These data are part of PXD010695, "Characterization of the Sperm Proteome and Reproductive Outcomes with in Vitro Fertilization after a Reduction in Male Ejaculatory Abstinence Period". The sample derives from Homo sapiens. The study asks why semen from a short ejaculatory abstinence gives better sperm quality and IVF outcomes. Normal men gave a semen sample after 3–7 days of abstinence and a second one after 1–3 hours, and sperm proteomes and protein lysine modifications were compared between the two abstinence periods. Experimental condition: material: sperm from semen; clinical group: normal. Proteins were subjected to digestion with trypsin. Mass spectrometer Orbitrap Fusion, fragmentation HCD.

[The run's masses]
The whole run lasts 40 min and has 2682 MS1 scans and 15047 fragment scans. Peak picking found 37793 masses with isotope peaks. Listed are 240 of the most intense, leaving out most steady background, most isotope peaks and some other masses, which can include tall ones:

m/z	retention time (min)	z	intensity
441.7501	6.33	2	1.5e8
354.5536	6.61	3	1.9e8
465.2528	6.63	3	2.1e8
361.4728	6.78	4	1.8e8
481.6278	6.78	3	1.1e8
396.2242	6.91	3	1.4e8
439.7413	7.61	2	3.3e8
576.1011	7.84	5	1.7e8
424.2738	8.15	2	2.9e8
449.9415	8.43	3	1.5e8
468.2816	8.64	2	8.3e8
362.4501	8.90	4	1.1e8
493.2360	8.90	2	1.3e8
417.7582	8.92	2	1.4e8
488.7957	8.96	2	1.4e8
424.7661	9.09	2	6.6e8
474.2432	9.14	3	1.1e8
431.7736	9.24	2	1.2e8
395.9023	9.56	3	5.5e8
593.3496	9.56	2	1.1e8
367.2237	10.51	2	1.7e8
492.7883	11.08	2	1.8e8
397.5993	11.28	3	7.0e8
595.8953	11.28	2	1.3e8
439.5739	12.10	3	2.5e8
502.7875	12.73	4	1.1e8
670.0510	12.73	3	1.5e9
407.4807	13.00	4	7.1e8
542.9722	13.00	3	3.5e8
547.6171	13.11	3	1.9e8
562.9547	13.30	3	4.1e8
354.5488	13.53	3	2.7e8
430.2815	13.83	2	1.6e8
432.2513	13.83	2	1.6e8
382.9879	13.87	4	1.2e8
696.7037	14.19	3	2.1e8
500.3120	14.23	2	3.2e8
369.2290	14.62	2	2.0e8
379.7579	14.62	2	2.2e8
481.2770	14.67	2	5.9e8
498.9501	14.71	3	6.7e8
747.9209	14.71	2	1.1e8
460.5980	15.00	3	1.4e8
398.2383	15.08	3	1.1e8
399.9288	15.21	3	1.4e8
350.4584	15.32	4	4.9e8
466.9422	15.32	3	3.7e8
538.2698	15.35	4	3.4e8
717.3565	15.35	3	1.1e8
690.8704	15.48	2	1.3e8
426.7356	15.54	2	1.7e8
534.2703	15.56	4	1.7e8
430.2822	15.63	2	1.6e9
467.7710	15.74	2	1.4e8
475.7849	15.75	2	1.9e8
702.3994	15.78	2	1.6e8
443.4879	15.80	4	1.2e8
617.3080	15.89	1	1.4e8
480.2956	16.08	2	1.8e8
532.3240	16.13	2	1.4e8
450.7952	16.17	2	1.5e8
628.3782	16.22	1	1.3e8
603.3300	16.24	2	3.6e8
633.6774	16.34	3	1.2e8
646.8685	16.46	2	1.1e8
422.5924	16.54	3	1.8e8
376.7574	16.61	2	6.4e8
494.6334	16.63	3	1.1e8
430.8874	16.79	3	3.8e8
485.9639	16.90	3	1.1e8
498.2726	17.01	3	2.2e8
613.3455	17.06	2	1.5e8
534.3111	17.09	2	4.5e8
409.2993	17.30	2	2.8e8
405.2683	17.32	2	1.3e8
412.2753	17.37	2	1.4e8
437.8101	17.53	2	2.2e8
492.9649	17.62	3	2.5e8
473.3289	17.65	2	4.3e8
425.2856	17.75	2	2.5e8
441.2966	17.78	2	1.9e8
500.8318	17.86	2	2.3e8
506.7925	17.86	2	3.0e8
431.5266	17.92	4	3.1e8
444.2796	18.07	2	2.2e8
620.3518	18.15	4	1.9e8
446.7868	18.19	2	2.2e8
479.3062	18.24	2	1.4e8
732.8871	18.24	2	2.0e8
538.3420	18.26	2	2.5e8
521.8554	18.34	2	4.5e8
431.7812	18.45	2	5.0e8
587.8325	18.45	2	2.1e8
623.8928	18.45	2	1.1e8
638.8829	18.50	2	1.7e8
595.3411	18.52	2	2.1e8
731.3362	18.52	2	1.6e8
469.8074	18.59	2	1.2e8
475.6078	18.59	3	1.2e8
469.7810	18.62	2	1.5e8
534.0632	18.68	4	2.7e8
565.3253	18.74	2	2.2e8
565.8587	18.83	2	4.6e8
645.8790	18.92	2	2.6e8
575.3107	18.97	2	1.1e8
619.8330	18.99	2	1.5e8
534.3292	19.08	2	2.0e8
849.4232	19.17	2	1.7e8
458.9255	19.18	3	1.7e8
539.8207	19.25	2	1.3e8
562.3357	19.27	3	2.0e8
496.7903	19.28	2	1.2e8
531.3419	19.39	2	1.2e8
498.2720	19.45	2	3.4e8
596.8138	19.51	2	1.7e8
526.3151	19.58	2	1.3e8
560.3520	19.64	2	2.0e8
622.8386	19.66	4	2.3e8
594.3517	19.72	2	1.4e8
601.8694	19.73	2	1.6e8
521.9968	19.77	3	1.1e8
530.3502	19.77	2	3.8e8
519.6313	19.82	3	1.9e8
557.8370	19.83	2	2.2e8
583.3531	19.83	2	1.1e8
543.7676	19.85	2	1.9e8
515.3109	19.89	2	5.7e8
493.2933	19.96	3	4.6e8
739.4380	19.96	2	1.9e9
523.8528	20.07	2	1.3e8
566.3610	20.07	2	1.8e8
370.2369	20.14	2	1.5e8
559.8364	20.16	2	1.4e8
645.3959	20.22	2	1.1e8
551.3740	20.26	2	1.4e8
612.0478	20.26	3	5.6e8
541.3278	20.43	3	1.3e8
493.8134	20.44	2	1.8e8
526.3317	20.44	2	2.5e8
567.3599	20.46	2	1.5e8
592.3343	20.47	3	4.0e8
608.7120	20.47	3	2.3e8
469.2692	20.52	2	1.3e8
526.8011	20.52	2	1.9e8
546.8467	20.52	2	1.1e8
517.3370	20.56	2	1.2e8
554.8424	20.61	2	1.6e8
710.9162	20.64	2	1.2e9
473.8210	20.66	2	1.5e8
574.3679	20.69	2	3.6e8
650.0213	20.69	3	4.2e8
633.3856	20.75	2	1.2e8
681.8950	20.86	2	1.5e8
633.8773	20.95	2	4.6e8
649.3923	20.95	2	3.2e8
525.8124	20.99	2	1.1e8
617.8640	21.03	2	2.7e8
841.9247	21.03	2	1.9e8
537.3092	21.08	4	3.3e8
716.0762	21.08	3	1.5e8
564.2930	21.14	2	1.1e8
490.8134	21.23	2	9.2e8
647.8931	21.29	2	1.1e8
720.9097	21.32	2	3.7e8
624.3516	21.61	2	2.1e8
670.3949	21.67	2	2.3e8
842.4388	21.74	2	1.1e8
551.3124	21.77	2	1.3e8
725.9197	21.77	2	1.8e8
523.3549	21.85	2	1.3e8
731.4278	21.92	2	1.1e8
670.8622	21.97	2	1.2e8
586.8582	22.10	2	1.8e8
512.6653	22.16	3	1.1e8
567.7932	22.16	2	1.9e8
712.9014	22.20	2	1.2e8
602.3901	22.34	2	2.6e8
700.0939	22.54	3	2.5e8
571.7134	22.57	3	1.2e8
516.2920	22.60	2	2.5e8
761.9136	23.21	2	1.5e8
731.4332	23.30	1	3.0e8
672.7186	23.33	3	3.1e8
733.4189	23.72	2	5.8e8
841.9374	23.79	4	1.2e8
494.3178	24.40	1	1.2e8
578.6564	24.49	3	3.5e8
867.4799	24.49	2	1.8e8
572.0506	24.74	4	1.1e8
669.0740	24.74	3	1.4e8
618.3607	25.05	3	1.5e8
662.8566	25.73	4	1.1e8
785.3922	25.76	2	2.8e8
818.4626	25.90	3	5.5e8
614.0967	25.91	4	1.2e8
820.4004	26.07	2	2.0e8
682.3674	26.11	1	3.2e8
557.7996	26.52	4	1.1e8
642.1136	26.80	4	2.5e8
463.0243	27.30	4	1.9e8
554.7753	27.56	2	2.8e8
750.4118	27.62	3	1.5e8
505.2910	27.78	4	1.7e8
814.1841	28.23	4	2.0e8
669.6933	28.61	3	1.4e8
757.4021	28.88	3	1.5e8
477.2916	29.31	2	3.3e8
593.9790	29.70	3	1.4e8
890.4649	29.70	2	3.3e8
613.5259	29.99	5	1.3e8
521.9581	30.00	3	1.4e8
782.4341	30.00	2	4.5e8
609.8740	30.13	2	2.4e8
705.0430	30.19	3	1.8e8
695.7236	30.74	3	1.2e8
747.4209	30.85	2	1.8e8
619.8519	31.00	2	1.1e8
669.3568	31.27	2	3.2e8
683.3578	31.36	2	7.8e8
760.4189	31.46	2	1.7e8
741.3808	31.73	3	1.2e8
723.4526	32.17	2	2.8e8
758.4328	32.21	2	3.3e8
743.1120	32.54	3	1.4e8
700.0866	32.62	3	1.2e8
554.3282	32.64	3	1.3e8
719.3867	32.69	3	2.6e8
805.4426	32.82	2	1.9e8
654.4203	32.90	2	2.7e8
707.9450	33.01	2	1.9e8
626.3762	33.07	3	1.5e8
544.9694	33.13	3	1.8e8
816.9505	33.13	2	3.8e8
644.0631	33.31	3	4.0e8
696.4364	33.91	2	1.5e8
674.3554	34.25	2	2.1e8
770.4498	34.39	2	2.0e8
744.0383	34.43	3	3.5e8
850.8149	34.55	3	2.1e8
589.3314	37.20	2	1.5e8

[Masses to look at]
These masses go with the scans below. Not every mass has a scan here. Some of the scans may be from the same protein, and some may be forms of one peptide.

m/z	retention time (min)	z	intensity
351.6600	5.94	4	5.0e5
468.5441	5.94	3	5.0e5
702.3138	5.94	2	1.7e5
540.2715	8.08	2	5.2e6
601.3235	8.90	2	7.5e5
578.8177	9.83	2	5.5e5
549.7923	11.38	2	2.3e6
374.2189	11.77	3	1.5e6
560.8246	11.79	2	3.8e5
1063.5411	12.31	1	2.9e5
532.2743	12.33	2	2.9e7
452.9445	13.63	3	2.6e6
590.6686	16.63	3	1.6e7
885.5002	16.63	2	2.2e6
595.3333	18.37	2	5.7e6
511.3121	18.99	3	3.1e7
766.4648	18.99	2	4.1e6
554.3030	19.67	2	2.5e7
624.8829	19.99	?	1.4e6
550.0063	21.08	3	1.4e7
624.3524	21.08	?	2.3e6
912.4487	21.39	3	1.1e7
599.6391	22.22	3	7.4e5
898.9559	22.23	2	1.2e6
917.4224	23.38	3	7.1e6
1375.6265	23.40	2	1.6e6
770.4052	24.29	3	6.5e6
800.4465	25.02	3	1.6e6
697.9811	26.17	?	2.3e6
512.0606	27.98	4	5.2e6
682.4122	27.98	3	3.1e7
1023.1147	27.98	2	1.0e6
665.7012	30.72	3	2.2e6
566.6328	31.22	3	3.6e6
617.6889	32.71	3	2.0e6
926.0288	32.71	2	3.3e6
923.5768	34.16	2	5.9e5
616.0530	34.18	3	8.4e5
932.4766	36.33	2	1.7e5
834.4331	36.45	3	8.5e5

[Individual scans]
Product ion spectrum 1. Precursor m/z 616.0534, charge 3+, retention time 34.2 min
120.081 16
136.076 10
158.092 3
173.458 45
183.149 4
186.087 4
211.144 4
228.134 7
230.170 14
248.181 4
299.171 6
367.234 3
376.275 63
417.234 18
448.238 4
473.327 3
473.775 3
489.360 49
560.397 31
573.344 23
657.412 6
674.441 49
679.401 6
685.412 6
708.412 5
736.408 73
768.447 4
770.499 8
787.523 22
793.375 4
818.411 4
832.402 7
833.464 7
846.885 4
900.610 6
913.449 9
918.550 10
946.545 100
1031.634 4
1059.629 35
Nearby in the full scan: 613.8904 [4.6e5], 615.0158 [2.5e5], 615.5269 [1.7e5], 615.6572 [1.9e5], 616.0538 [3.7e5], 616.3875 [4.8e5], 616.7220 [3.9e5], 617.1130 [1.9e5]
Identified fragments: 376.275 is y1+; 489.360 is y2+; 560.397 is y3+; 674.441 is y4+; 787.523 is y5+; 900.610 is y6+; 573.344 is b3+; 736.408 is b4+; 833.464 is b5+; 946.545 is b6+; 1059.629 is b7+; 657.412 is y4-NH3+; 770.499 is y5-NH3+; 708.412 is a4+; 918.550 is a6+; 1031.634 is a7+; 158.092 is NA-CO internal; 183.149 is PL-CO internal; 186.087 is NA internal; 211.144 is PL internal; 228.134 is IN internal; 299.171 is INA internal; 136.076 is Y immonium; 230.170 is tag ion
Best candidate: [+229.1629]-LTEYPLIINAIK[+229.1629] (confident)
Protein: Probable C-mannosyltransferase DPY19L2 (DPY19L2, Q6NUT2)

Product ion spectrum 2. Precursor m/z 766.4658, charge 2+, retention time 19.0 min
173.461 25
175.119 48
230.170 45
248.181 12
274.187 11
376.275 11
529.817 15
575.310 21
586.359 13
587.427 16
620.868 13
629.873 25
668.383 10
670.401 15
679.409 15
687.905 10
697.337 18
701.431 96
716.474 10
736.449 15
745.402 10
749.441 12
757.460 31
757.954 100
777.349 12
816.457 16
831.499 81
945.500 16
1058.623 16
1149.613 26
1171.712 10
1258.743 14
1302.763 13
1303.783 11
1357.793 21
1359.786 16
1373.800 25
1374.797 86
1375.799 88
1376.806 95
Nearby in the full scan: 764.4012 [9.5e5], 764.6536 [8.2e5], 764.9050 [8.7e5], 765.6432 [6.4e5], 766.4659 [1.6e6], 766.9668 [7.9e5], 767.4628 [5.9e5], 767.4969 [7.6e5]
Identified fragments: 175.119 is y1+; 274.187 is y2+; 701.431 is y6+; 816.457 is y7+; 945.500 is y8+; 587.427 is b1+; 716.474 is b2+; 831.499 is b3+; 1058.623 is b5+; 529.817 is b5++; 1171.712 is b6+; 586.359 is b6++; 1258.743 is b7+; 629.873 is b7++; 679.409 is b8++; 620.868 is b7-H2O++; 670.401 is b8-H2O++; 757.460 is parent-H2O++; 757.954 is parent-NH3++; 230.170 is tag ion
Best candidate: [+229.1629]-K[+229.1629]EDINLSVR (confident)
Protein: Pachytene checkpoint protein 2 homolog (TRIP13, Q15645)

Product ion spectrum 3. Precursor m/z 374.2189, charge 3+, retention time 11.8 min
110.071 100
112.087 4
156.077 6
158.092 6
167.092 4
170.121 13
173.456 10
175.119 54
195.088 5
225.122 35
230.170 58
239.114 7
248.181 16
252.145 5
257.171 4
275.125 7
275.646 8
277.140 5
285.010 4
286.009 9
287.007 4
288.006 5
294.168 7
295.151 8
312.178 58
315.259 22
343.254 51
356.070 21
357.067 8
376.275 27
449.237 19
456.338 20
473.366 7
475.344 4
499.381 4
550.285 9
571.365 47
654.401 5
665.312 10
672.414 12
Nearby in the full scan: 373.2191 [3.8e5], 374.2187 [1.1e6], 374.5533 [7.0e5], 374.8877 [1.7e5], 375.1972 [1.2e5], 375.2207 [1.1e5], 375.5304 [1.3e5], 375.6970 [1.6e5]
Identified fragments: 175.119 is y1+; 312.178 is y2+; 449.237 is y3+; 225.122 is y3++; 550.285 is y4+; 275.646 is y4++; 665.312 is y5+; 343.254 is b1+; 456.338 is b2+; 571.365 is b3+; 672.414 is b4+; 158.092 is y1-NH3+; 294.168 is y2-H2O+; 295.151 is y2-NH3+; 654.401 is b4-H2O+; 315.259 is a1+; 239.114 is TH internal; 275.125 is HH internal; 110.071 is H immonium; 112.087 is R-NH3 immonium; 230.170 is tag ion
Best candidate: [+229.1629]-LLN[+0.9840]THHR (confident)
Protein: Stromal cell-derived factor 2-like protein 1 (SDF2L1, Q9HCN8)

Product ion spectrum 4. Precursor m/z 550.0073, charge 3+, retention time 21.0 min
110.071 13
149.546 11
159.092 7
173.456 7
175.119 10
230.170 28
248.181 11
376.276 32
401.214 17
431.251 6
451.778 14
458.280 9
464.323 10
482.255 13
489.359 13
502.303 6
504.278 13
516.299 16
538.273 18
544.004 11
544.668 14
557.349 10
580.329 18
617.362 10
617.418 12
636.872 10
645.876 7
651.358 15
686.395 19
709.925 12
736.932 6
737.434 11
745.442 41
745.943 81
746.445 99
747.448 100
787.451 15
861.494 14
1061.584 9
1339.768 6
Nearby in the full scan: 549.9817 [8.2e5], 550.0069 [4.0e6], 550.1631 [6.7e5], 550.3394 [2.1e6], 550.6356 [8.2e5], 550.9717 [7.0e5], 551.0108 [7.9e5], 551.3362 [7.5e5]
Identified fragments: 376.276 is y1+; 489.359 is y2+; 617.418 is y3+; 1061.584 is y6+; 451.778 is b3++; 516.299 is b4++; 580.329 is b5++; 636.872 is b6++; 544.004 is parent-H2O+++; 159.092 is W immonium; 230.170 is tag ion
Best candidate: [+229.1629]-K[+229.1629]WEEQLK[+229.1629] (confident)
Protein: Cilia- and flagella- associated protein 210 (CFAP210, Q0VFZ6)
Probably co-isolated: [+229.1629]-EVVETPLLHPER, charge 3, m/z 549.98; its peaks: 175.119 is y1+; 401.214 is y3+; 458.280 is b2+; 538.273 is y4+; 557.349 is b3+; 651.358 is y5+; 686.395 is b4+; 861.494 is y7+

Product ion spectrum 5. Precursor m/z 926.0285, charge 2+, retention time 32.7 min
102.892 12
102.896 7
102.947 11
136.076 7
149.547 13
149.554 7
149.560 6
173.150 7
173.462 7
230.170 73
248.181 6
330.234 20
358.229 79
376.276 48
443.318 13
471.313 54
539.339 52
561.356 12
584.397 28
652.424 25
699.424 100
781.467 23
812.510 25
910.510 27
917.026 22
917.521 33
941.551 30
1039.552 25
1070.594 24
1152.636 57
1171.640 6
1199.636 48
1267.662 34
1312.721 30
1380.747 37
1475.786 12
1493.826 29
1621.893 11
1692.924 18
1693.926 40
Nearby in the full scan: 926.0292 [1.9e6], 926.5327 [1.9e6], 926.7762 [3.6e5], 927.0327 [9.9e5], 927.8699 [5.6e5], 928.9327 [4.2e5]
Identified fragments: 376.276 is y1+; 539.339 is y2+; 652.424 is y3+; 781.467 is y4+; 910.510 is y5+; 1039.552 is y6+; 1152.636 is y7+; 1267.662 is y8+; 1380.747 is y9+; 1493.826 is y10+; 358.229 is b1+; 471.313 is b2+; 584.397 is b3+; 699.424 is b4+; 812.510 is b5+; 941.551 is b6+; 1070.594 is b7+; 1199.636 is b8+; 1312.721 is b9+; 1475.786 is b10+; 330.234 is a1+; 443.318 is a2+; 1171.640 is a8+; 917.026 is parent-H2O++; 917.521 is parent-NH3++; 136.076 is Y immonium; 230.170 is tag ion
Best candidate: [+229.1629]-QILDLEEEIYK[+229.1629] (confident)
Protein: Cilia- and flagella- associated protein 210 (CFAP210, Q0VFZ6)

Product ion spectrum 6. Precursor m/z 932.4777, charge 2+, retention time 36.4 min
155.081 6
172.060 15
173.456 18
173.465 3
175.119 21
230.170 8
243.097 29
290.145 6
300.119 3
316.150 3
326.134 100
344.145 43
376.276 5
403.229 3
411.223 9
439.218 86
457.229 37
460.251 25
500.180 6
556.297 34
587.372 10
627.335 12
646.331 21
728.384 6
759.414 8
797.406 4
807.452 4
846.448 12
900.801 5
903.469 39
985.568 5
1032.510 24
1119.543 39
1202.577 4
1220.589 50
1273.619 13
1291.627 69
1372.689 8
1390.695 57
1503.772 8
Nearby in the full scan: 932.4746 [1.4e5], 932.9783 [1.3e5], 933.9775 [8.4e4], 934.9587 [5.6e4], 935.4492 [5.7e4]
Identified fragments: none
Best candidate: unidentified

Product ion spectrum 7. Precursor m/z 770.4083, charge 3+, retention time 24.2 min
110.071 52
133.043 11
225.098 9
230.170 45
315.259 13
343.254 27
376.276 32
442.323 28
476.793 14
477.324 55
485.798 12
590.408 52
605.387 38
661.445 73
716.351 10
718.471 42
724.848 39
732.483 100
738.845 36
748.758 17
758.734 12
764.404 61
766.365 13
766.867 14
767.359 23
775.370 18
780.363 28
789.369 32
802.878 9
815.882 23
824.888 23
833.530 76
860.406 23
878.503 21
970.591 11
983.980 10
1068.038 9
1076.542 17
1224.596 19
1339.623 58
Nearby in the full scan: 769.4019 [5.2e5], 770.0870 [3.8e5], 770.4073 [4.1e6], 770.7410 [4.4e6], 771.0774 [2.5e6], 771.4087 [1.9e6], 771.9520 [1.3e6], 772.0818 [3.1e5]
Identified fragments: 376.276 is y1+; 477.324 is y2+; 590.408 is y3+; 661.445 is y4+; 732.483 is y5+; 833.530 is y6+; 970.591 is y7+; 485.798 is y7++; 983.980 is y15++; 343.254 is b1+; 442.323 is b2+; 605.387 is b3+; 718.471 is b4+; 878.503 is b5+; 1224.596 is b8+; 1339.623 is b9+; 738.845 is b10++; 789.369 is b11++; 824.888 is b12++; 860.406 is b13++; 476.793 is y7-H2O++; 780.363 is b11-H2O++; 815.882 is b12-H2O++; 315.259 is a1+; 764.404 is parent-H2O+++; 110.071 is H immonium; 133.043 is C(cam) immonium; 230.170 is tag ion
Best candidate: [+229.1629]-IVYIC[+57.0215]C[+57.0215]GEDHTAALTK[+229.1629] (confident)
Protein: Probable E3 ubiquitin-protein ligase HERC4 (HERC4, Q5GLZ8)

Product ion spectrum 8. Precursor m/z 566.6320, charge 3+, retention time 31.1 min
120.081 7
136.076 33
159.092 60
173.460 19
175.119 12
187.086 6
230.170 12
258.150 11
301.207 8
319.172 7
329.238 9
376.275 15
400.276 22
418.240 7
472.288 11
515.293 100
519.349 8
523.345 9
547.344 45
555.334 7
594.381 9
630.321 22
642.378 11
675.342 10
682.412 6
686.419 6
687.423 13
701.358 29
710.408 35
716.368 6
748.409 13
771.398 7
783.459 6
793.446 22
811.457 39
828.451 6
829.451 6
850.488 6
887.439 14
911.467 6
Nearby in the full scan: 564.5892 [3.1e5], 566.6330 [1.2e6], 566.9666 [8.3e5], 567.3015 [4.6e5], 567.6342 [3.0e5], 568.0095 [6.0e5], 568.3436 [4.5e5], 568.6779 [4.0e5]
Identified fragments: 175.119 is y1+; 319.172 is y3+; 418.240 is y4+; 515.293 is y5+; 258.150 is y5++; 630.321 is y6+; 701.358 is y7+; 887.439 is y8+; 301.207 is b1+; 400.276 is b2+; 547.344 is b3+; 710.408 is b4+; 811.457 is b5+; 793.446 is b5-H2O+; 519.349 is a3+; 682.412 is a4+; 783.459 is a5+; 120.081 is F immonium; 136.076 is Y immonium; 159.092 is W immonium; 230.170 is tag ion
Best candidate: [+229.1629]-AVFYTWADPVGSR (confident)
Protein: Intermembrane lipid transfer protein VPS13A (VPS13A, Q96RL7)

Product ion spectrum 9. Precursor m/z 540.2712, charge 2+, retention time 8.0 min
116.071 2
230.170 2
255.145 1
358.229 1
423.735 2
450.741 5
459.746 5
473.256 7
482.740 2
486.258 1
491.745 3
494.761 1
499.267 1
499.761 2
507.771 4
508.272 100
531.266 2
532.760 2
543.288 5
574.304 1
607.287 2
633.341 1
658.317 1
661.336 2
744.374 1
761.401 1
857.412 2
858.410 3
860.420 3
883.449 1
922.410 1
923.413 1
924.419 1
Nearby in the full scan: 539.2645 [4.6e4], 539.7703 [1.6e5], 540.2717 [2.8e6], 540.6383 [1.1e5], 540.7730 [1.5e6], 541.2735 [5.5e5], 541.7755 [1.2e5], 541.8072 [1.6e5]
Identified fragments: 116.071 is y1+; 607.287 is y5+; 358.229 is b1+; 473.256 is b2+; 574.304 is b3+; 661.336 is b4+; 482.740 is b6++; 255.145 is y2-NH3+; 543.288 is y5-CH4SO+; 658.317 is y6-CH4SO+; 744.374 is b5-CH4SO+; 633.341 is a4+; 508.272 is parent-CH4SO++; 531.266 is parent-H2O++; 230.170 is tag ion
Best candidate: [+229.1629]-QDTSM[+15.9949]RP (likely)
Protein: Izumo sperm-egg fusion protein 4 (IZUMO4, Q1ZYL8), if the peptide is right

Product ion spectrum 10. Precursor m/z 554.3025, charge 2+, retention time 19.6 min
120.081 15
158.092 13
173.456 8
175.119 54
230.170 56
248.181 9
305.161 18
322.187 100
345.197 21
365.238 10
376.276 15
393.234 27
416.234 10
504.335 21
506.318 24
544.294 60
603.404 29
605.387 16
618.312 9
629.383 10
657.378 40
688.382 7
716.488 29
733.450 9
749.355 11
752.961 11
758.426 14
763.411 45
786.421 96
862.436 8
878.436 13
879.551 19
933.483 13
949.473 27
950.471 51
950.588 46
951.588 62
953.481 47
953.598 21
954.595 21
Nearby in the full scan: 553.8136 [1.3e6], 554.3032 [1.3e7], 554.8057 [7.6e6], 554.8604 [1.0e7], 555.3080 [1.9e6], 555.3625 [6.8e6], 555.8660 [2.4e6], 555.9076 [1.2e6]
Identified fragments: 175.119 is y1+; 322.187 is y2+; 763.411 is y6+; 345.197 is b1+; 416.234 is b2+; 544.294 is b3+; 657.378 is b4+; 786.421 is b5+; 933.483 is b6+; 158.092 is y1-NH3+; 305.161 is y2-NH3+; 629.383 is a4+; 758.426 is a5+; 120.081 is F immonium; 230.170 is tag ion
Best candidate: [+229.1629]-DAQIEFR (confident)
Protein: Cilia- and flagella- associated protein 210 (CFAP210, Q0VFZ6)

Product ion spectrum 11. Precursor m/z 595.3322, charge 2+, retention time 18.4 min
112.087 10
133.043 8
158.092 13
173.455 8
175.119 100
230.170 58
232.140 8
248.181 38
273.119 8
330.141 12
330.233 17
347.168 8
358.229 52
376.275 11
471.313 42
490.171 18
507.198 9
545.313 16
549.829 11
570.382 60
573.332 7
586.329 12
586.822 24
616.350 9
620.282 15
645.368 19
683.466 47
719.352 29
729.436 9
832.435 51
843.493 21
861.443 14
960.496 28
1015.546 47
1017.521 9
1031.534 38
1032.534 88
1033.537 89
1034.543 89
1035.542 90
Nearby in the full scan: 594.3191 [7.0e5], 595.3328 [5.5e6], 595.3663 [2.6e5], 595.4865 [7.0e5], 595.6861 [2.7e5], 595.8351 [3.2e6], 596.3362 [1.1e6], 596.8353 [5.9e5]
Identified fragments: 175.119 is y1+; 347.168 is y3+; 507.198 is y4+; 620.282 is y5+; 719.352 is y6+; 832.435 is y7+; 358.229 is b1+; 471.313 is b2+; 570.382 is b3+; 683.466 is b4+; 843.493 is b5+; 1015.546 is b7+; 158.092 is y1-NH3+; 273.119 is y2-NH3+; 330.141 is y3-NH3+; 490.171 is y4-NH3+; 330.233 is a1+; 586.329 is parent-H2O++; 586.822 is parent-NH3++; 112.087 is R-NH3 immonium; 133.043 is C(cam) immonium; 230.170 is tag ion
Best candidate: [+229.1629]-QIVIC[+57.0215]GDR (confident)
Protein: Spermatogenesis-associated protein 20 (SPATA20, Q8TB22)
Probably co-isolated: [+229.1629]-VTDALNATR, charge 2, m/z 595.34; its peaks: 545.313 is b3+; 616.350 is b4+; 645.368 is y6+; 729.436 is b5+; 861.443 is y8+

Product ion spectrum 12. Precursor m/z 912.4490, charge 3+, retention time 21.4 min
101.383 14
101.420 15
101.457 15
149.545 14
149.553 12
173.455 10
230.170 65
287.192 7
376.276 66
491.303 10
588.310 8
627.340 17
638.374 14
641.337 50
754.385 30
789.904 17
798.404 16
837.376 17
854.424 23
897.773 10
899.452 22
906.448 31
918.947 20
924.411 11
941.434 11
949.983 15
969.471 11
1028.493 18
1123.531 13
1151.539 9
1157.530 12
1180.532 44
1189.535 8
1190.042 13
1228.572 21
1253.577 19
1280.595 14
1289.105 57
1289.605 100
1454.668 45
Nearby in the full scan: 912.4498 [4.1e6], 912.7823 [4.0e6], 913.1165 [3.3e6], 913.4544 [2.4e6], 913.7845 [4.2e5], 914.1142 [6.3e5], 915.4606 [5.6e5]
Identified fragments: 376.276 is y1+; 491.303 is y2+; 638.374 is y3+; 798.404 is y4+; 899.452 is y5+; 1028.493 is y6+; 1157.530 is y7+; 1228.572 is y8+; 1454.668 is y10+; 949.983 is y12++; 1151.539 is y15++; 287.192 is b1+; 837.376 is b5+; 924.411 is b6+; 641.337 is b7++; 754.385 is b9++; 789.904 is b10++; 854.424 is b11++; 918.947 is b12++; 969.471 is b13++; 1180.532 is b16++; 230.170 is tag ion
Best candidate: [+229.1629]-GFNC[+57.0215]ESK[+229.1629]PEAEETC[+57.0215]FDK[+229.1629] (confident)
Protein: Fibronectin (FN1, P02751)

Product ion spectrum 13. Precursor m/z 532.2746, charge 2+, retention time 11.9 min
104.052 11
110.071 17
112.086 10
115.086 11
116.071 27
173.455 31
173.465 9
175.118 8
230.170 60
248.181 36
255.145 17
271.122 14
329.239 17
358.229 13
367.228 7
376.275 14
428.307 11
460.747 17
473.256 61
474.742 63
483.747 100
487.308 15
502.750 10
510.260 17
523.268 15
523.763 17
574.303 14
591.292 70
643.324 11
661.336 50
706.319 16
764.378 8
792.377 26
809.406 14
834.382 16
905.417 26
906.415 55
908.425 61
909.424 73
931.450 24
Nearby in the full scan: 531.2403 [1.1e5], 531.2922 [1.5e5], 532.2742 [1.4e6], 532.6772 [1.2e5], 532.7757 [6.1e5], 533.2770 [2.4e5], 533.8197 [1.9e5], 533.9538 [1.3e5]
Identified fragments: 116.071 is y1+; 591.292 is y5+; 706.319 is y6+; 358.229 is b1+; 473.256 is b2+; 574.303 is b3+; 661.336 is b4+; 792.377 is b5+; 474.742 is b6++; 255.145 is y2-NH3+; 643.324 is b4-H2O+; 931.450 is b6-NH3+; 764.378 is a5+; 523.268 is parent-H2O++; 523.763 is parent-NH3++; 104.052 is M immonium; 112.086 is R-NH3 immonium; 230.170 is tag ion
Best candidate: [+229.1629]-QDTSMRP (confident)
Protein: Izumo sperm-egg fusion protein 4 (IZUMO4, Q1ZYL8)

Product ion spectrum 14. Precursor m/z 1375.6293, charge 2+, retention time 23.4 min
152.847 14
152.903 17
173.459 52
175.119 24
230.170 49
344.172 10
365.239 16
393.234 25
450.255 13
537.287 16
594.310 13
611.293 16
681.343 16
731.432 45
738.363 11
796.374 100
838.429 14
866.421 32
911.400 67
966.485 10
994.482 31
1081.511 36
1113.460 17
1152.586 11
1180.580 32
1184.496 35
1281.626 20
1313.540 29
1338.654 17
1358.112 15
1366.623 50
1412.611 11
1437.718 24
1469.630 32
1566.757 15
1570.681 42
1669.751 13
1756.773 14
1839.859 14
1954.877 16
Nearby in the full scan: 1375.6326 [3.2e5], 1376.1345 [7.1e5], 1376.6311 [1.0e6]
Identified fragments: 175.119 is y1+; 611.293 is y4+; 796.374 is y6+; 911.400 is y7+; 1113.460 is y9+; 1184.496 is y10+; 1313.540 is y11+; 1412.611 is y12+; 1469.630 is y13+; 1570.681 is y14+; 1669.751 is y15+; 1756.773 is y16+; 393.234 is b1+; 450.255 is b2+; 537.287 is b3+; 594.310 is b4+; 681.343 is b5+; 738.363 is b6+; 866.421 is b7+; 994.482 is b8+; 1081.511 is b9+; 1180.580 is b10+; 1281.626 is b11+; 1338.654 is b12+; 1437.718 is b13+; 1566.757 is b14+; 1839.859 is b17+; 1954.877 is b18+; 344.172 is y2-NH3+; 365.239 is a1+; 838.429 is a7+; 966.485 is a8+; 1152.586 is a10+; 1366.623 is parent-H2O++; 230.170 is tag ion
Best candidate: [+229.1629]-YGSGSGQQSVTGVEASDDANSYWR (confident)
Protein: Stromal cell-derived factor 2-like protein 1 (SDF2L1, Q9HCN8)

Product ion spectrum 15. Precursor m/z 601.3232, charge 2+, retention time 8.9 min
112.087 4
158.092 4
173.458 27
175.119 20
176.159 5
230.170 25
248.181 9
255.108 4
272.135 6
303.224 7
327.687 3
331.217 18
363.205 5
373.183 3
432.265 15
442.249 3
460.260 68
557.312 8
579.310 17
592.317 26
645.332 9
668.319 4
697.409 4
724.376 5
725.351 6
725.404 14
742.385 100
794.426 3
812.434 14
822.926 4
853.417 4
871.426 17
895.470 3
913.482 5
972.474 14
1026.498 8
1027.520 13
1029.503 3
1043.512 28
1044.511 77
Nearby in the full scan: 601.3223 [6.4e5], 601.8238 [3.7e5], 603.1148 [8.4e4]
Identified fragments: 175.119 is y1+; 645.332 is y6+; 742.385 is y7+; 871.426 is y8+; 331.217 is b1+; 460.260 is b2+; 557.312 is b3+; 725.404 is b5+; 812.434 is b6+; 913.482 is b7+; 1027.520 is b8+; 158.092 is y1-NH3+; 272.135 is y2-NH3+; 373.183 is y3-NH3+; 724.376 is y7-H2O+; 725.351 is y7-NH3+; 853.417 is y8-H2O+; 442.249 is b2-H2O+; 794.426 is b6-H2O+; 895.470 is b7-H2O+; 303.224 is a1+; 432.265 is a2+; 697.409 is a5+; 592.317 is parent-H2O++; 112.087 is R-NH3 immonium; 230.170 is tag ion
Best candidate: [+229.1629]-TEPPASTNR (confident)
Protein: Fibronectin type-III domain-containing protein 3A (FNDC3A, Q9Y2H6)

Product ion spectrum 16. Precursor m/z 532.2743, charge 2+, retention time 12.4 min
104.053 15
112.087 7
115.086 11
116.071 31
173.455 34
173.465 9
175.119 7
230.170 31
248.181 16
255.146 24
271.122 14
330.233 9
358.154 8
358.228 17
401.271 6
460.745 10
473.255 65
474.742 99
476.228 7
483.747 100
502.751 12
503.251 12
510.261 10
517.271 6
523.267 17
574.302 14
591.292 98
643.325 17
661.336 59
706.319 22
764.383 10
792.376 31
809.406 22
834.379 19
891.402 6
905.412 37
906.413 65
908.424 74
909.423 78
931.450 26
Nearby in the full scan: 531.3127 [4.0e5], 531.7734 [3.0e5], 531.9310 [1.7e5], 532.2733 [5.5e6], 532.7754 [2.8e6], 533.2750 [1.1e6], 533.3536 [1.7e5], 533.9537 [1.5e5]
Same precursor as scan 13. The peaks in common include scan 13's b2+, b3+, b4+, b5+, b6++, y1+, y5+ and y6+.
Identified fragments: 116.071 is y1+; 591.292 is y5+; 706.319 is y6+; 358.228 is b1+; 473.255 is b2+; 574.302 is b3+; 661.336 is b4+; 792.376 is b5+; 474.742 is b6++; 255.146 is y2-NH3+; 643.325 is b4-H2O+; 931.450 is b6-NH3+; 330.233 is a1+; 764.383 is a5+; 523.267 is parent-H2O++; 476.228 is TSMR internal; 104.053 is M immonium; 112.087 is R-NH3 immonium; 230.170 is tag ion
Best candidate: [+229.1629]-QDTSMRP (confident)
Protein: Izumo sperm-egg fusion protein 4 (IZUMO4, Q1ZYL8)

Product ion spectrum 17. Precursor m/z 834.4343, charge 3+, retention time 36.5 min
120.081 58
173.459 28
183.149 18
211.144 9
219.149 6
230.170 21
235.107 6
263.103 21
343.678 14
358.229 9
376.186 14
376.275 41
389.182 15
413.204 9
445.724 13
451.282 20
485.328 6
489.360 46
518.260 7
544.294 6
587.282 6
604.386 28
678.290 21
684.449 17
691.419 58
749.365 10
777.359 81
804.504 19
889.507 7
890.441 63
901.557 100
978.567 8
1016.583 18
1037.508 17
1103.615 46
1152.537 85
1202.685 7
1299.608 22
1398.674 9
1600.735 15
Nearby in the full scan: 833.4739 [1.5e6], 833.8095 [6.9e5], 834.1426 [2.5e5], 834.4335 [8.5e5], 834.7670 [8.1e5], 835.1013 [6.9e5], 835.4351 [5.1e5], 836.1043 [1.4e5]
Identified fragments: 376.275 is y1+; 489.360 is y2+; 604.386 is y3+; 691.419 is y4+; 804.504 is y5+; 901.557 is y6+; 451.282 is y6++; 1016.583 is y7+; 1103.615 is y8+; 1202.685 is y9+; 358.229 is b1+; 518.260 is b2+; 678.290 is b3+; 777.359 is b4+; 890.441 is b5+; 1037.508 is b6+; 1152.537 is b7+; 1299.608 is b8+; 1398.674 is b9+; 1600.735 is b11+; 749.365 is a4+; 183.149 is PL-CO internal; 211.144 is PL internal; 235.107 is FD-CO internal; 263.103 is FD internal; 376.186 is LFD internal; 413.204 is SDPL internal; 120.081 is F immonium; 230.170 is tag ion
Best candidate: [+229.1629]-QC[+57.0215]C[+57.0215]VLFDFVSDPLSDLK[+229.1629] (confident)
Protein: Serine/threonine-protein phosphatase 2A 56 kDa regulatory subunit delta isoform (PPP2R5D, Q14738) (or a close relative)

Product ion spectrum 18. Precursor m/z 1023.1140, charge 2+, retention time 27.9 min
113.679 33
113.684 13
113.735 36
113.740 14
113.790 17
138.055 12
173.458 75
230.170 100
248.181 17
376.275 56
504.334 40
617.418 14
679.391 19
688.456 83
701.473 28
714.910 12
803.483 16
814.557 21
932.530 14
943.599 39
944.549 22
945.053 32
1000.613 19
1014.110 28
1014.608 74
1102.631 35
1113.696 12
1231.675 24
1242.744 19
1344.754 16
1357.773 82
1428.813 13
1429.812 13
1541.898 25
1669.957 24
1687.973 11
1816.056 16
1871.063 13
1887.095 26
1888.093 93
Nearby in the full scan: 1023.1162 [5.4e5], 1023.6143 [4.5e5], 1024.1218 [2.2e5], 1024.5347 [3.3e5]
Identified fragments: 376.275 is y1+; 504.334 is y2+; 617.418 is y3+; 688.456 is y4+; 803.483 is y5+; 932.530 is y6+; 1102.631 is y8+; 1231.675 is y9+; 1344.754 is y10+; 701.473 is b2+; 814.557 is b3+; 943.599 is b4+; 1000.613 is b5+; 1113.696 is b6+; 1242.744 is b7+; 1357.773 is b8+; 679.391 is b8++; 1428.813 is b9+; 714.910 is b9++; 1541.898 is b10+; 1669.957 is b11+; 1014.110 is parent-H2O++; 1014.608 is parent-NH3++; 230.170 is tag ion; 1429.812 is b9+ isotope
Best candidate: [+229.1629]-NK[+229.1629]LEGLEDALQK[+229.1629] (confident)
Protein: Keratin, type II cytoskeletal 6A (KRT6A, P02538) (or a close relative), a common contaminant

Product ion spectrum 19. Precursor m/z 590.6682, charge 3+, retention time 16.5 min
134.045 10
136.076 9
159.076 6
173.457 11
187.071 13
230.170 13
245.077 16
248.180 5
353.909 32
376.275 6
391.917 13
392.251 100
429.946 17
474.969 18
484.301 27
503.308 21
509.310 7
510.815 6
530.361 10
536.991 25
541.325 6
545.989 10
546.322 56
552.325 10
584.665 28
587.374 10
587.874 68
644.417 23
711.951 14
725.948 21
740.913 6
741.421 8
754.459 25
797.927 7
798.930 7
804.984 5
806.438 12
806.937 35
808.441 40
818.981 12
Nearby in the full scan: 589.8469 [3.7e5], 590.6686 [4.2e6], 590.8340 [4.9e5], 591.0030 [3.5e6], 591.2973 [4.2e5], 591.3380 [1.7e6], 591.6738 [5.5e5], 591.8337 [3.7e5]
Identified fragments: 134.045 is y1+; 530.361 is b3++; 587.874 is b4++; 644.417 is b5++; 725.948 is b6++; 754.459 is b7++; 818.981 is b8++; 245.077 is y2-H2O+; 584.665 is parent-H2O+++; 136.076 is Y immonium; 230.170 is tag ion
Best candidate: [+229.1629]-K[+229.1629]K[+229.1629]N[+0.9840]DIYGED (confident)
Protein: Rab GDP dissociation inhibitor beta (GDI2, P50395)

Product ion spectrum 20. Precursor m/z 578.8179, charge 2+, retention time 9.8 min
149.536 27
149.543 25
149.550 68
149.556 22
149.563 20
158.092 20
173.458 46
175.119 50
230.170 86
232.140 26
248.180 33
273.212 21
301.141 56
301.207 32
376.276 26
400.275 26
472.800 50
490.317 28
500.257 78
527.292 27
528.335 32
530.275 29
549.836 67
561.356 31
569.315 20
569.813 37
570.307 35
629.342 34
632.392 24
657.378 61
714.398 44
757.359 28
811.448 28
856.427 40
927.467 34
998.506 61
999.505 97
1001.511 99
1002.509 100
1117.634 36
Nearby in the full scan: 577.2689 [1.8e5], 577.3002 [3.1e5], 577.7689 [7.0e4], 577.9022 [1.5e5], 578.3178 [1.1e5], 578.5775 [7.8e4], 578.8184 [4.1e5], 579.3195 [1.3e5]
Identified fragments: 175.119 is y1+; 232.140 is y2+; 500.257 is y6+; 757.359 is y8+; 856.427 is y9+; 301.207 is b1+; 400.275 is b2+; 528.335 is b3+; 657.378 is b4+; 714.398 is b5+; 811.448 is b6+; 158.092 is y1-NH3+; 273.212 is a1+; 569.813 is parent-H2O++; 570.307 is parent-NH3++; 230.170 is tag ion
Best candidate: [+229.1629]-AVQEGPGGGR (confident)
Protein: Cilia- and flagella- associated protein 210 (CFAP210, Q0VFZ6)

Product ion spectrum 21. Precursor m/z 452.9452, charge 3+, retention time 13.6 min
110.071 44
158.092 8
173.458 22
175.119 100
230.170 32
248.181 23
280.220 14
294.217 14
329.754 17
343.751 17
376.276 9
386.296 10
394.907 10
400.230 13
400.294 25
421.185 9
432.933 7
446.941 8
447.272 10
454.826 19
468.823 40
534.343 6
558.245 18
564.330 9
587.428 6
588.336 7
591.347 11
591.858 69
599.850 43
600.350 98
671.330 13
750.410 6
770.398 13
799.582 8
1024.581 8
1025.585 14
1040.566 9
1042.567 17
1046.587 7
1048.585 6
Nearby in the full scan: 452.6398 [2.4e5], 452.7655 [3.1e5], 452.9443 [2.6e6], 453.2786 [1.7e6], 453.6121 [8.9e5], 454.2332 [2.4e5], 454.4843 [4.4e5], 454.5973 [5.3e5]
Identified fragments: 175.119 is y1+; 421.185 is y3+; 558.245 is y4+; 671.330 is y5+; 770.398 is y6+; 587.428 is b1+; 294.217 is b1++; 343.751 is b2++; 799.582 is b3+; 400.294 is b3++; 468.823 is b4++; 534.343 is b5++; 591.858 is b6++; 158.092 is y1-NH3+; 446.941 is parent-H2O+++; 447.272 is parent-NH3+++; 110.071 is H immonium; 230.170 is tag ion
Best candidate: [+229.1629]-K[+229.1629]VLHMDR (confident)
Protein: Rab GDP dissociation inhibitor beta (GDI2, P50395) (or a close relative)

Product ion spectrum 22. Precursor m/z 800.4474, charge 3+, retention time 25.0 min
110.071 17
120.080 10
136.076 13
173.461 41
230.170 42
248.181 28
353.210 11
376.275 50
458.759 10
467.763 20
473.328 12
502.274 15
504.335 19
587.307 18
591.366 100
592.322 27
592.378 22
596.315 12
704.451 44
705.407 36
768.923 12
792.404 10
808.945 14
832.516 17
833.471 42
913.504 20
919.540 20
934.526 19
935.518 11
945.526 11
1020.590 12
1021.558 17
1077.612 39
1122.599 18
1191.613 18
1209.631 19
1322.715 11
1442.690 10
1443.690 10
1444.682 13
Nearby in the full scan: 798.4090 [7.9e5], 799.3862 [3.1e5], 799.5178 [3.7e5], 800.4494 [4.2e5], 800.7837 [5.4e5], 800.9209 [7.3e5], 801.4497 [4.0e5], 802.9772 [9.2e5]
Identified fragments: 376.275 is y1+; 504.335 is y2+; 591.366 is y3+; 704.451 is y4+; 832.516 is y5+; 919.540 is y6+; 1020.590 is y7+; 1077.612 is y8+; 705.407 is b4+; 833.471 is b5+; 934.526 is b6+; 1021.558 is b7+; 1122.599 is b8+; 1209.631 is b9+; 1322.715 is b10+; 1191.613 is b9-H2O+; 120.080 is F immonium; 230.170 is tag ion
Best candidate: [+229.1629]-SFQIQTSTSLGTSQISQK[+229.1629] (confident)
Protein: Intermembrane lipid transfer protein VPS13A (VPS13A, Q96RL7)

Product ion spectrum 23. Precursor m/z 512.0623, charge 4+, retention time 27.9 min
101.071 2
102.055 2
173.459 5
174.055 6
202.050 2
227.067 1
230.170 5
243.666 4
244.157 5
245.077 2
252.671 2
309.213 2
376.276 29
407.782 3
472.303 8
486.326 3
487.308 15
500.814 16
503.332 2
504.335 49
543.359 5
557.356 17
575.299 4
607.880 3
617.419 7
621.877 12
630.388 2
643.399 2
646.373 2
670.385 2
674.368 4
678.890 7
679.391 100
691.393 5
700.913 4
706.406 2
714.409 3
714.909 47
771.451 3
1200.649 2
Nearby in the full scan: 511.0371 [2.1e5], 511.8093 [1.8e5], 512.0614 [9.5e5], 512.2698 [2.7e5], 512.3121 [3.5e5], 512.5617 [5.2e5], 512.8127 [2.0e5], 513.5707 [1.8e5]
The same neutral mass as scan 18, in a different charge state and at about the same time. Recurring here: scan 18's b8++, b9++, y1+, y2+ and y3+.
Identified fragments: 376.276 is y1+; 504.335 is y2+; 252.671 is y2++; 617.419 is y3+; 309.213 is y3++; 407.782 is b3++; 472.303 is b4++; 500.814 is b5++; 557.356 is b6++; 621.877 is b7++; 679.391 is b8++; 714.909 is b9++; 771.451 is b10++; 486.326 is y2-H2O+; 487.308 is y2-NH3+; 244.157 is y2-NH3++; 670.385 is b8-H2O++; 227.067 is ED-H2O internal; 245.077 is ED internal; 101.071 is Q immonium; 102.055 is E immonium; 230.170 is tag ion
Best candidate: [+229.1629]-NK[+229.1629]LEGLEDALQK[+229.1629] (confident)
Protein: Keratin, type II cytoskeletal 6A (KRT6A, P02538) (or a close relative), a common contaminant

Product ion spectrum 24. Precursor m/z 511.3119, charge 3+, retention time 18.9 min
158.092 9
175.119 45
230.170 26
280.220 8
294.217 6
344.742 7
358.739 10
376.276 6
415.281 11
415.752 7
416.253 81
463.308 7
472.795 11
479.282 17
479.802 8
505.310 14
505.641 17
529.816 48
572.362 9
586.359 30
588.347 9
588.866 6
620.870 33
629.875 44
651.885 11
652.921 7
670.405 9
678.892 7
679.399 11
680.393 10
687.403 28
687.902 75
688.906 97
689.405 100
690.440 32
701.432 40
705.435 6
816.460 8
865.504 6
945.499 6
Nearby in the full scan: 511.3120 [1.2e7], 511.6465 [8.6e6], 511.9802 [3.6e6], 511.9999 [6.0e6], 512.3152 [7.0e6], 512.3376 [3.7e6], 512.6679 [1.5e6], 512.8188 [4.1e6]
The same neutral mass as scan 2, at another charge and at about the same time. The peaks in common include that scan's b5++, b6++, b7++, y1+, y6+, y7+ and y8+.
Identified fragments: 175.119 is y1+; 588.347 is y5+; 701.432 is y6+; 816.460 is y7+; 945.499 is y8+; 294.217 is b1++; 358.739 is b2++; 416.253 is b3++; 472.795 is b4++; 529.816 is b5++; 586.359 is b6++; 629.875 is b7++; 158.092 is y1-NH3+; 620.870 is b7-H2O++; 670.405 is b8-H2O++; 505.310 is parent-H2O+++; 505.641 is parent-NH3+++; 230.170 is tag ion
Best candidate: [+229.1629]-K[+229.1629]EDINLSVR (confident)
Protein: Pachytene checkpoint protein 2 homolog (TRIP13, Q15645)

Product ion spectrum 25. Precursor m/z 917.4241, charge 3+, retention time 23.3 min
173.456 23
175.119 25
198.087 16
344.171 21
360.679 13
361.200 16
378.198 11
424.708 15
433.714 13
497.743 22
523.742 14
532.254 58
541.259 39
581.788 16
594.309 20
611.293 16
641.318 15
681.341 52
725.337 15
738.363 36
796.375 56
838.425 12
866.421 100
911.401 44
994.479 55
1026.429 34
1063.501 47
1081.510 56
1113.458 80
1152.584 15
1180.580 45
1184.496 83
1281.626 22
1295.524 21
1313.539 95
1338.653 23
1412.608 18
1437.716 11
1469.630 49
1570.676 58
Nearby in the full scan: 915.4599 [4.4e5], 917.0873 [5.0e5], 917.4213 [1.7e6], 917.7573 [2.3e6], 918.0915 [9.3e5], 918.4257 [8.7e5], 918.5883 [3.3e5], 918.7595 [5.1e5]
Same neutral mass as scan 14, in a different charge state and at about the same time. Recurring here: that scan's y6+, y7+, y9+, y10+, y11+, y12+, y13+ and y14+.
Identified fragments: 175.119 is y1+; 361.200 is y2+; 611.293 is y4+; 725.337 is y5+; 796.375 is y6+; 911.401 is y7+; 1026.429 is y8+; 1113.458 is y9+; 1184.496 is y10+; 1313.539 is y11+; 1412.608 is y12+; 1469.630 is y13+; 1570.676 is y14+; 594.309 is b4+; 681.341 is b5+; 738.363 is b6+; 866.421 is b7+; 994.479 is b8+; 1081.510 is b9+; 1180.580 is b10+; 1281.626 is b11+; 1338.653 is b12+; 1437.716 is b13+; 344.171 is y2-NH3+; 1295.524 is y11-H2O+; 1063.501 is b9-H2O+; 838.425 is a7+; 1152.584 is a10+
Best candidate: [+229.1629]-YGSGSGQQSVTGVEASDDANSYWR (confident)
Protein: Stromal cell-derived factor 2-like protein 1 (SDF2L1, Q9HCN8)

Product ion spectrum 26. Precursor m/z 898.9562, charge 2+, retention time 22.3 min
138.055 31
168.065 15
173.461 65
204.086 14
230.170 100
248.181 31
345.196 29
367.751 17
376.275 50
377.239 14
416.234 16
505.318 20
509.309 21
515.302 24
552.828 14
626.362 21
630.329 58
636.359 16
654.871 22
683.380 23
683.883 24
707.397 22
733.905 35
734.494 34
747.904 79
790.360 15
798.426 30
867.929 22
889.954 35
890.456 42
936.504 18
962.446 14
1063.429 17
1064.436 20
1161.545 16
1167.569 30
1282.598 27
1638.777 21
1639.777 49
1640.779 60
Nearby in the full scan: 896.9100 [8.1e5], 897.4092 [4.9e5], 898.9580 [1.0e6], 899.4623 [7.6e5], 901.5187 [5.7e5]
Identified fragments: 376.275 is y1+; 505.318 is y2+; 636.359 is y3+; 707.397 is y4+; 936.504 is y6+; 1167.569 is y8+; 1282.598 is y9+; 345.196 is b1+; 416.234 is b2+; 515.302 is b3+; 630.329 is b4+; 790.360 is b5+; 962.446 is b7+; 1161.545 is b9+; 230.170 is tag ion
Best candidate: [+229.1629]-DAVDC[+57.0215]ATQAMEK[+229.1629] (probable)
Protein: Dynein light chain 2, cytoplasmic (DYNLL2, Q96FJ2)

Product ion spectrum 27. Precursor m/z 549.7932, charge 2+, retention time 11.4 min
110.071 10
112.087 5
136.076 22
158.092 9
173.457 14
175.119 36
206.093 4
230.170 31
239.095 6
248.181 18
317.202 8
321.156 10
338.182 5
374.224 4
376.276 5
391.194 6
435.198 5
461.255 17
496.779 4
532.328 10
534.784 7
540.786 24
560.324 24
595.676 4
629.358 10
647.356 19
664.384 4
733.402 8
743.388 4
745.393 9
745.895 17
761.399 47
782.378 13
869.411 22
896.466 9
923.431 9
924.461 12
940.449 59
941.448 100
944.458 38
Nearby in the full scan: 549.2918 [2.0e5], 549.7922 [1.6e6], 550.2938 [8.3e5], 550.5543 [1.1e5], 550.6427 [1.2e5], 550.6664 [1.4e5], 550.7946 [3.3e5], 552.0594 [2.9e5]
Identified fragments: 175.119 is y1+; 338.182 is y2+; 782.378 is y7+; 317.202 is b1+; 374.224 is b2+; 461.255 is b3+; 560.324 is b4+; 647.356 is b5+; 761.399 is b6+; 924.461 is b7+; 158.092 is y1-NH3+; 321.156 is y2-NH3+; 435.198 is y3-NH3+; 743.388 is b6-H2O+; 532.328 is a4+; 733.402 is a6+; 896.466 is a7+; 540.786 is parent-H2O++; 112.087 is R-NH3 immonium; 136.076 is Y immonium; 230.170 is tag ion
Best candidate: [+229.1629]-SGSVSNYR (confident)
Protein: 5'-AMP-activated protein kinase catalytic subunit alpha-1 (PRKAA1, Q13131)

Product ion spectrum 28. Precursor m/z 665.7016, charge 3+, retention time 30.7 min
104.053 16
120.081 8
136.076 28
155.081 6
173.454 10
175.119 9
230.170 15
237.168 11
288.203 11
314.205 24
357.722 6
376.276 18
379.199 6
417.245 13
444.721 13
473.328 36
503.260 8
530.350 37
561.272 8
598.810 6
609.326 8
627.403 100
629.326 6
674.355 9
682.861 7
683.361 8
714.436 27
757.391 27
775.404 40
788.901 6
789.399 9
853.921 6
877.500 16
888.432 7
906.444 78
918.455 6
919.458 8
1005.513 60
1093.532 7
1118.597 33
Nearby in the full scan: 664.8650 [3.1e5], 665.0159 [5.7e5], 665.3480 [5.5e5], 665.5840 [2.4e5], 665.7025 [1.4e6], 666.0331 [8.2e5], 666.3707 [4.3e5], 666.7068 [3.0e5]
Identified fragments: 376.276 is y1+; 473.328 is y2+; 237.168 is y2++; 530.350 is y3+; 627.403 is y4+; 314.205 is y4++; 714.436 is y5+; 357.722 is y5++; 877.500 is y6+; 561.272 is b3+; 674.355 is b4+; 775.404 is b5+; 906.444 is b6+; 1005.513 is b7+; 1118.597 is b8+; 757.391 is b5-H2O+; 888.432 is b6-H2O+; 155.081 is PG internal; 104.053 is M immonium; 136.076 is Y immonium; 230.170 is tag ion
Best candidate: [+229.1629]-TDDLTMVLYSPGPK[+229.1629] (confident)
Protein: Intermembrane lipid transfer protein VPS13A (VPS13A, Q96RL7)

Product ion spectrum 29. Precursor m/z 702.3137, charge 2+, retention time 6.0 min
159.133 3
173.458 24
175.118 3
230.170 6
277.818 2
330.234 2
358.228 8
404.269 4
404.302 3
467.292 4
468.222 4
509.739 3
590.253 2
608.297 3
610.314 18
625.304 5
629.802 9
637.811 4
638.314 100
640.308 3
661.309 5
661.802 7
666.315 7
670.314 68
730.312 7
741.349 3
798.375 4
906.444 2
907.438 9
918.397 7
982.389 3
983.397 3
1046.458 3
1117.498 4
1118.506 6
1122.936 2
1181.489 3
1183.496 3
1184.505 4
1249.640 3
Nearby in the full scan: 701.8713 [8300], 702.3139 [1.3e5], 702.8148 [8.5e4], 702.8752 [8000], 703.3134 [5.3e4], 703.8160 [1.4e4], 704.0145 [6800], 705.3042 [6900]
Identified fragments: 175.118 is y1+; 358.228 is b1+; 610.314 is b3+; 741.349 is b4+; 798.375 is b5+; 468.222 is b6++; 730.312 is y6-CH4SO+; 982.389 is y8-CH4SO+; 918.397 is b6-NH3+; 330.234 is a1+; 467.292 is a2+; 670.314 is parent-CH4SO++; 230.170 is tag ion; 983.397 is y8-CH4SO+ isotope
Best candidate: [+229.1629]-QHDMGHM[+15.9949]M[+15.9949]R (probable)
Protein: Fibronectin (FN1, P02751)

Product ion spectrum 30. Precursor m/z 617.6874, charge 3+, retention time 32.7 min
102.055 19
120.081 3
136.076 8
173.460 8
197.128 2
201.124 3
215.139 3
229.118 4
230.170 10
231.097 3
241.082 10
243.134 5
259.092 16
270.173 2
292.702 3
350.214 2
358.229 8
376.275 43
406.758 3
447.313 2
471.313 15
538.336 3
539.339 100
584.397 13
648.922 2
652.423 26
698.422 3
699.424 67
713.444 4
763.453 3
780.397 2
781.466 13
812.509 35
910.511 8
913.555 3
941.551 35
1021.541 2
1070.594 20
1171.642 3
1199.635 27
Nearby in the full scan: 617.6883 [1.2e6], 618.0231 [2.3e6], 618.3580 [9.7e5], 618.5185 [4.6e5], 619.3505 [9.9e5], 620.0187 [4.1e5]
Same neutral mass as scan 5, in a different charge state and at about the same time. The peaks in common include scan 5's b6+, b7+, b8+, y1+, y2+, y3+, y4+ and y5+.
Identified fragments: 376.275 is y1+; 539.339 is y2+; 270.173 is y2++; 652.423 is y3+; 781.466 is y4+; 910.511 is y5+; 358.229 is b1+; 471.313 is b2+; 584.397 is b3+; 699.424 is b4+; 812.509 is b5+; 941.551 is b6+; 1070.594 is b7+; 1199.635 is b8+; 763.453 is y4-H2O+; 1021.541 is y6-H2O+; 913.555 is a6+; 1171.642 is a8+; 201.124 is LD-CO internal; 215.139 is LE-CO internal; 229.118 is LD internal; 231.097 is EE-CO internal; 241.082 is EE-H2O internal; 243.134 is LE internal; 259.092 is EE internal; 102.055 is E immonium; 136.076 is Y immonium; 230.170 is tag ion
Best candidate: [+229.1629]-QILDLEEEIYK[+229.1629] (confident)
Protein: Cilia- and flagella- associated protein 210 (CFAP210, Q0VFZ6)

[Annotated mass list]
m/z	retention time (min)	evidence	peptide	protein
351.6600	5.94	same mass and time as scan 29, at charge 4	[+229.1629]-QHDMGHM[+15.9949]M[+15.9949]R	FN1
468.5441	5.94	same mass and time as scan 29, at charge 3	[+229.1629]-QHDMGHM[+15.9949]M[+15.9949]R	FN1
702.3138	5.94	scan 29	[+229.1629]-QHDMGHM[+15.9949]M[+15.9949]R	FN1
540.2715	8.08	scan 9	[+229.1629]-QDTSM[+15.9949]RP (uncertain)	IZUMO4, if the peptide is right
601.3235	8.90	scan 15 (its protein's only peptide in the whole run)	[+229.1629]-TEPPASTNR	FNDC3A (rests on one peptide)
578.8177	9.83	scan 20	[+229.1629]-AVQEGPGGGR	CFAP210
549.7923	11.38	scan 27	[+229.1629]-SGSVSNYR	PRKAA1
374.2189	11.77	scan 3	[+229.1629]-LLN[+0.9840]THHR	SDF2L1
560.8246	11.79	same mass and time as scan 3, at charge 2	[+229.1629]-LLN[+0.9840]THHR	SDF2L1
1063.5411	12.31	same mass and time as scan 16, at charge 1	[+229.1629]-QDTSMRP	IZUMO4
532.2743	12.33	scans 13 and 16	[+229.1629]-QDTSMRP	IZUMO4
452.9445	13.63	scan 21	[+229.1629]-K[+229.1629]VLHMDR	GDI2 (or a close relative)
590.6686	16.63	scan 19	[+229.1629]-K[+229.1629]K[+229.1629]N[+0.9840]DIYGED	GDI2
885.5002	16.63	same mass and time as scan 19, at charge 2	[+229.1629]-K[+229.1629]K[+229.1629]N[+0.9840]DIYGED	GDI2
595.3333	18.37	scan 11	[+229.1629]-QIVIC[+57.0215]GDR	SPATA20
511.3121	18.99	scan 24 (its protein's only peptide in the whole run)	[+229.1629]-K[+229.1629]EDINLSVR	TRIP13 (rests on one peptide)
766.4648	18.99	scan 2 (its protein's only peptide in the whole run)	[+229.1629]-K[+229.1629]EDINLSVR	TRIP13 (rests on one peptide)
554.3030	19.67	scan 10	[+229.1629]-DAQIEFR	CFAP210
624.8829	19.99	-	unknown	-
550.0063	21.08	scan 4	[+229.1629]-K[+229.1629]WEEQLK[+229.1629]	CFAP210
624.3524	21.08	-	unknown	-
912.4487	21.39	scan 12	[+229.1629]-GFNC[+57.0215]ESK[+229.1629]PEAEETC[+57.0215]FDK[+229.1629]	FN1
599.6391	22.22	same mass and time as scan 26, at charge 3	[+229.1629]-DAVDC[+57.0215]ATQAMEK[+229.1629]	DYNLL2
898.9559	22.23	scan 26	[+229.1629]-DAVDC[+57.0215]ATQAMEK[+229.1629]	DYNLL2
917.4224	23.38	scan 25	[+229.1629]-YGSGSGQQSVTGVEASDDANSYWR	SDF2L1
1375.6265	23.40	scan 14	[+229.1629]-YGSGSGQQSVTGVEASDDANSYWR	SDF2L1
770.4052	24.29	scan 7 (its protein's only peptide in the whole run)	[+229.1629]-IVYIC[+57.0215]C[+57.0215]GEDHTAALTK[+229.1629]	HERC4 (rests on one peptide)
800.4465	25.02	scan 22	[+229.1629]-SFQIQTSTSLGTSQISQK[+229.1629]	VPS13A
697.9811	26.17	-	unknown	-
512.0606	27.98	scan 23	[+229.1629]-NK[+229.1629]LEGLEDALQK[+229.1629]	KRT6A (or a close relative), a contaminant
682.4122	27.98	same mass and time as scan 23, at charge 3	[+229.1629]-NK[+229.1629]LEGLEDALQK[+229.1629]	KRT6A (or a close relative), a contaminant
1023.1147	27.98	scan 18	[+229.1629]-NK[+229.1629]LEGLEDALQK[+229.1629]	KRT6A (or a close relative), a contaminant
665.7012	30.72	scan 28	[+229.1629]-TDDLTMVLYSPGPK[+229.1629]	VPS13A
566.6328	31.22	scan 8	[+229.1629]-AVFYTWADPVGSR	VPS13A
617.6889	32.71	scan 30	[+229.1629]-QILDLEEEIYK[+229.1629]	CFAP210
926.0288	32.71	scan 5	[+229.1629]-QILDLEEEIYK[+229.1629]	CFAP210
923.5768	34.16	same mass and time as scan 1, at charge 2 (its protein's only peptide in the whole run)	[+229.1629]-LTEYPLIINAIK[+229.1629]	DPY19L2 (rests on one peptide)
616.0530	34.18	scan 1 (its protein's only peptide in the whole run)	[+229.1629]-LTEYPLIINAIK[+229.1629]	DPY19L2 (rests on one peptide)
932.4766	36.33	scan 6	unknown	-
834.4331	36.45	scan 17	[+229.1629]-QC[+57.0215]C[+57.0215]VLFDFVSDPLSDLK[+229.1629]	PPP2R5D (or a close relative)

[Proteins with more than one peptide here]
- Scans 3, 14 and 25: 2 peptides of Stromal cell-derived factor 2-like protein 1 (SDF2L1, Q9HCN8). These scans cover residues 44-50 and 60-83 of its 221 residues.
- Scans 4, 5, 10, 20 and 30: 4 peptides of Cilia- and flagella- associated protein 210 (CFAP210, Q0VFZ6). These scans cover residues 120-130, 169-175, 184-190 and 496-505 of its 552 residues.
- Scans 8, 22 and 28: 3 peptides of Intermembrane lipid transfer protein VPS13A (VPS13A, Q96RL7). These scans cover residues 807-824, 1400-1413 and 2444-2456 of its 3174 residues.
- Scans 12 and 29: 2 peptides of Fibronectin (FN1, P02751). These scans cover residues 84-100 and 487-495 of its 2477 residues.
- Scans 19 and 21: 2 peptides of Rab GDP dissociation inhibitor beta (GDI2, P50395). These scans cover residues 29-35 and 437-445 of its 445 residues. 1 of the peptides could also come from a close relative.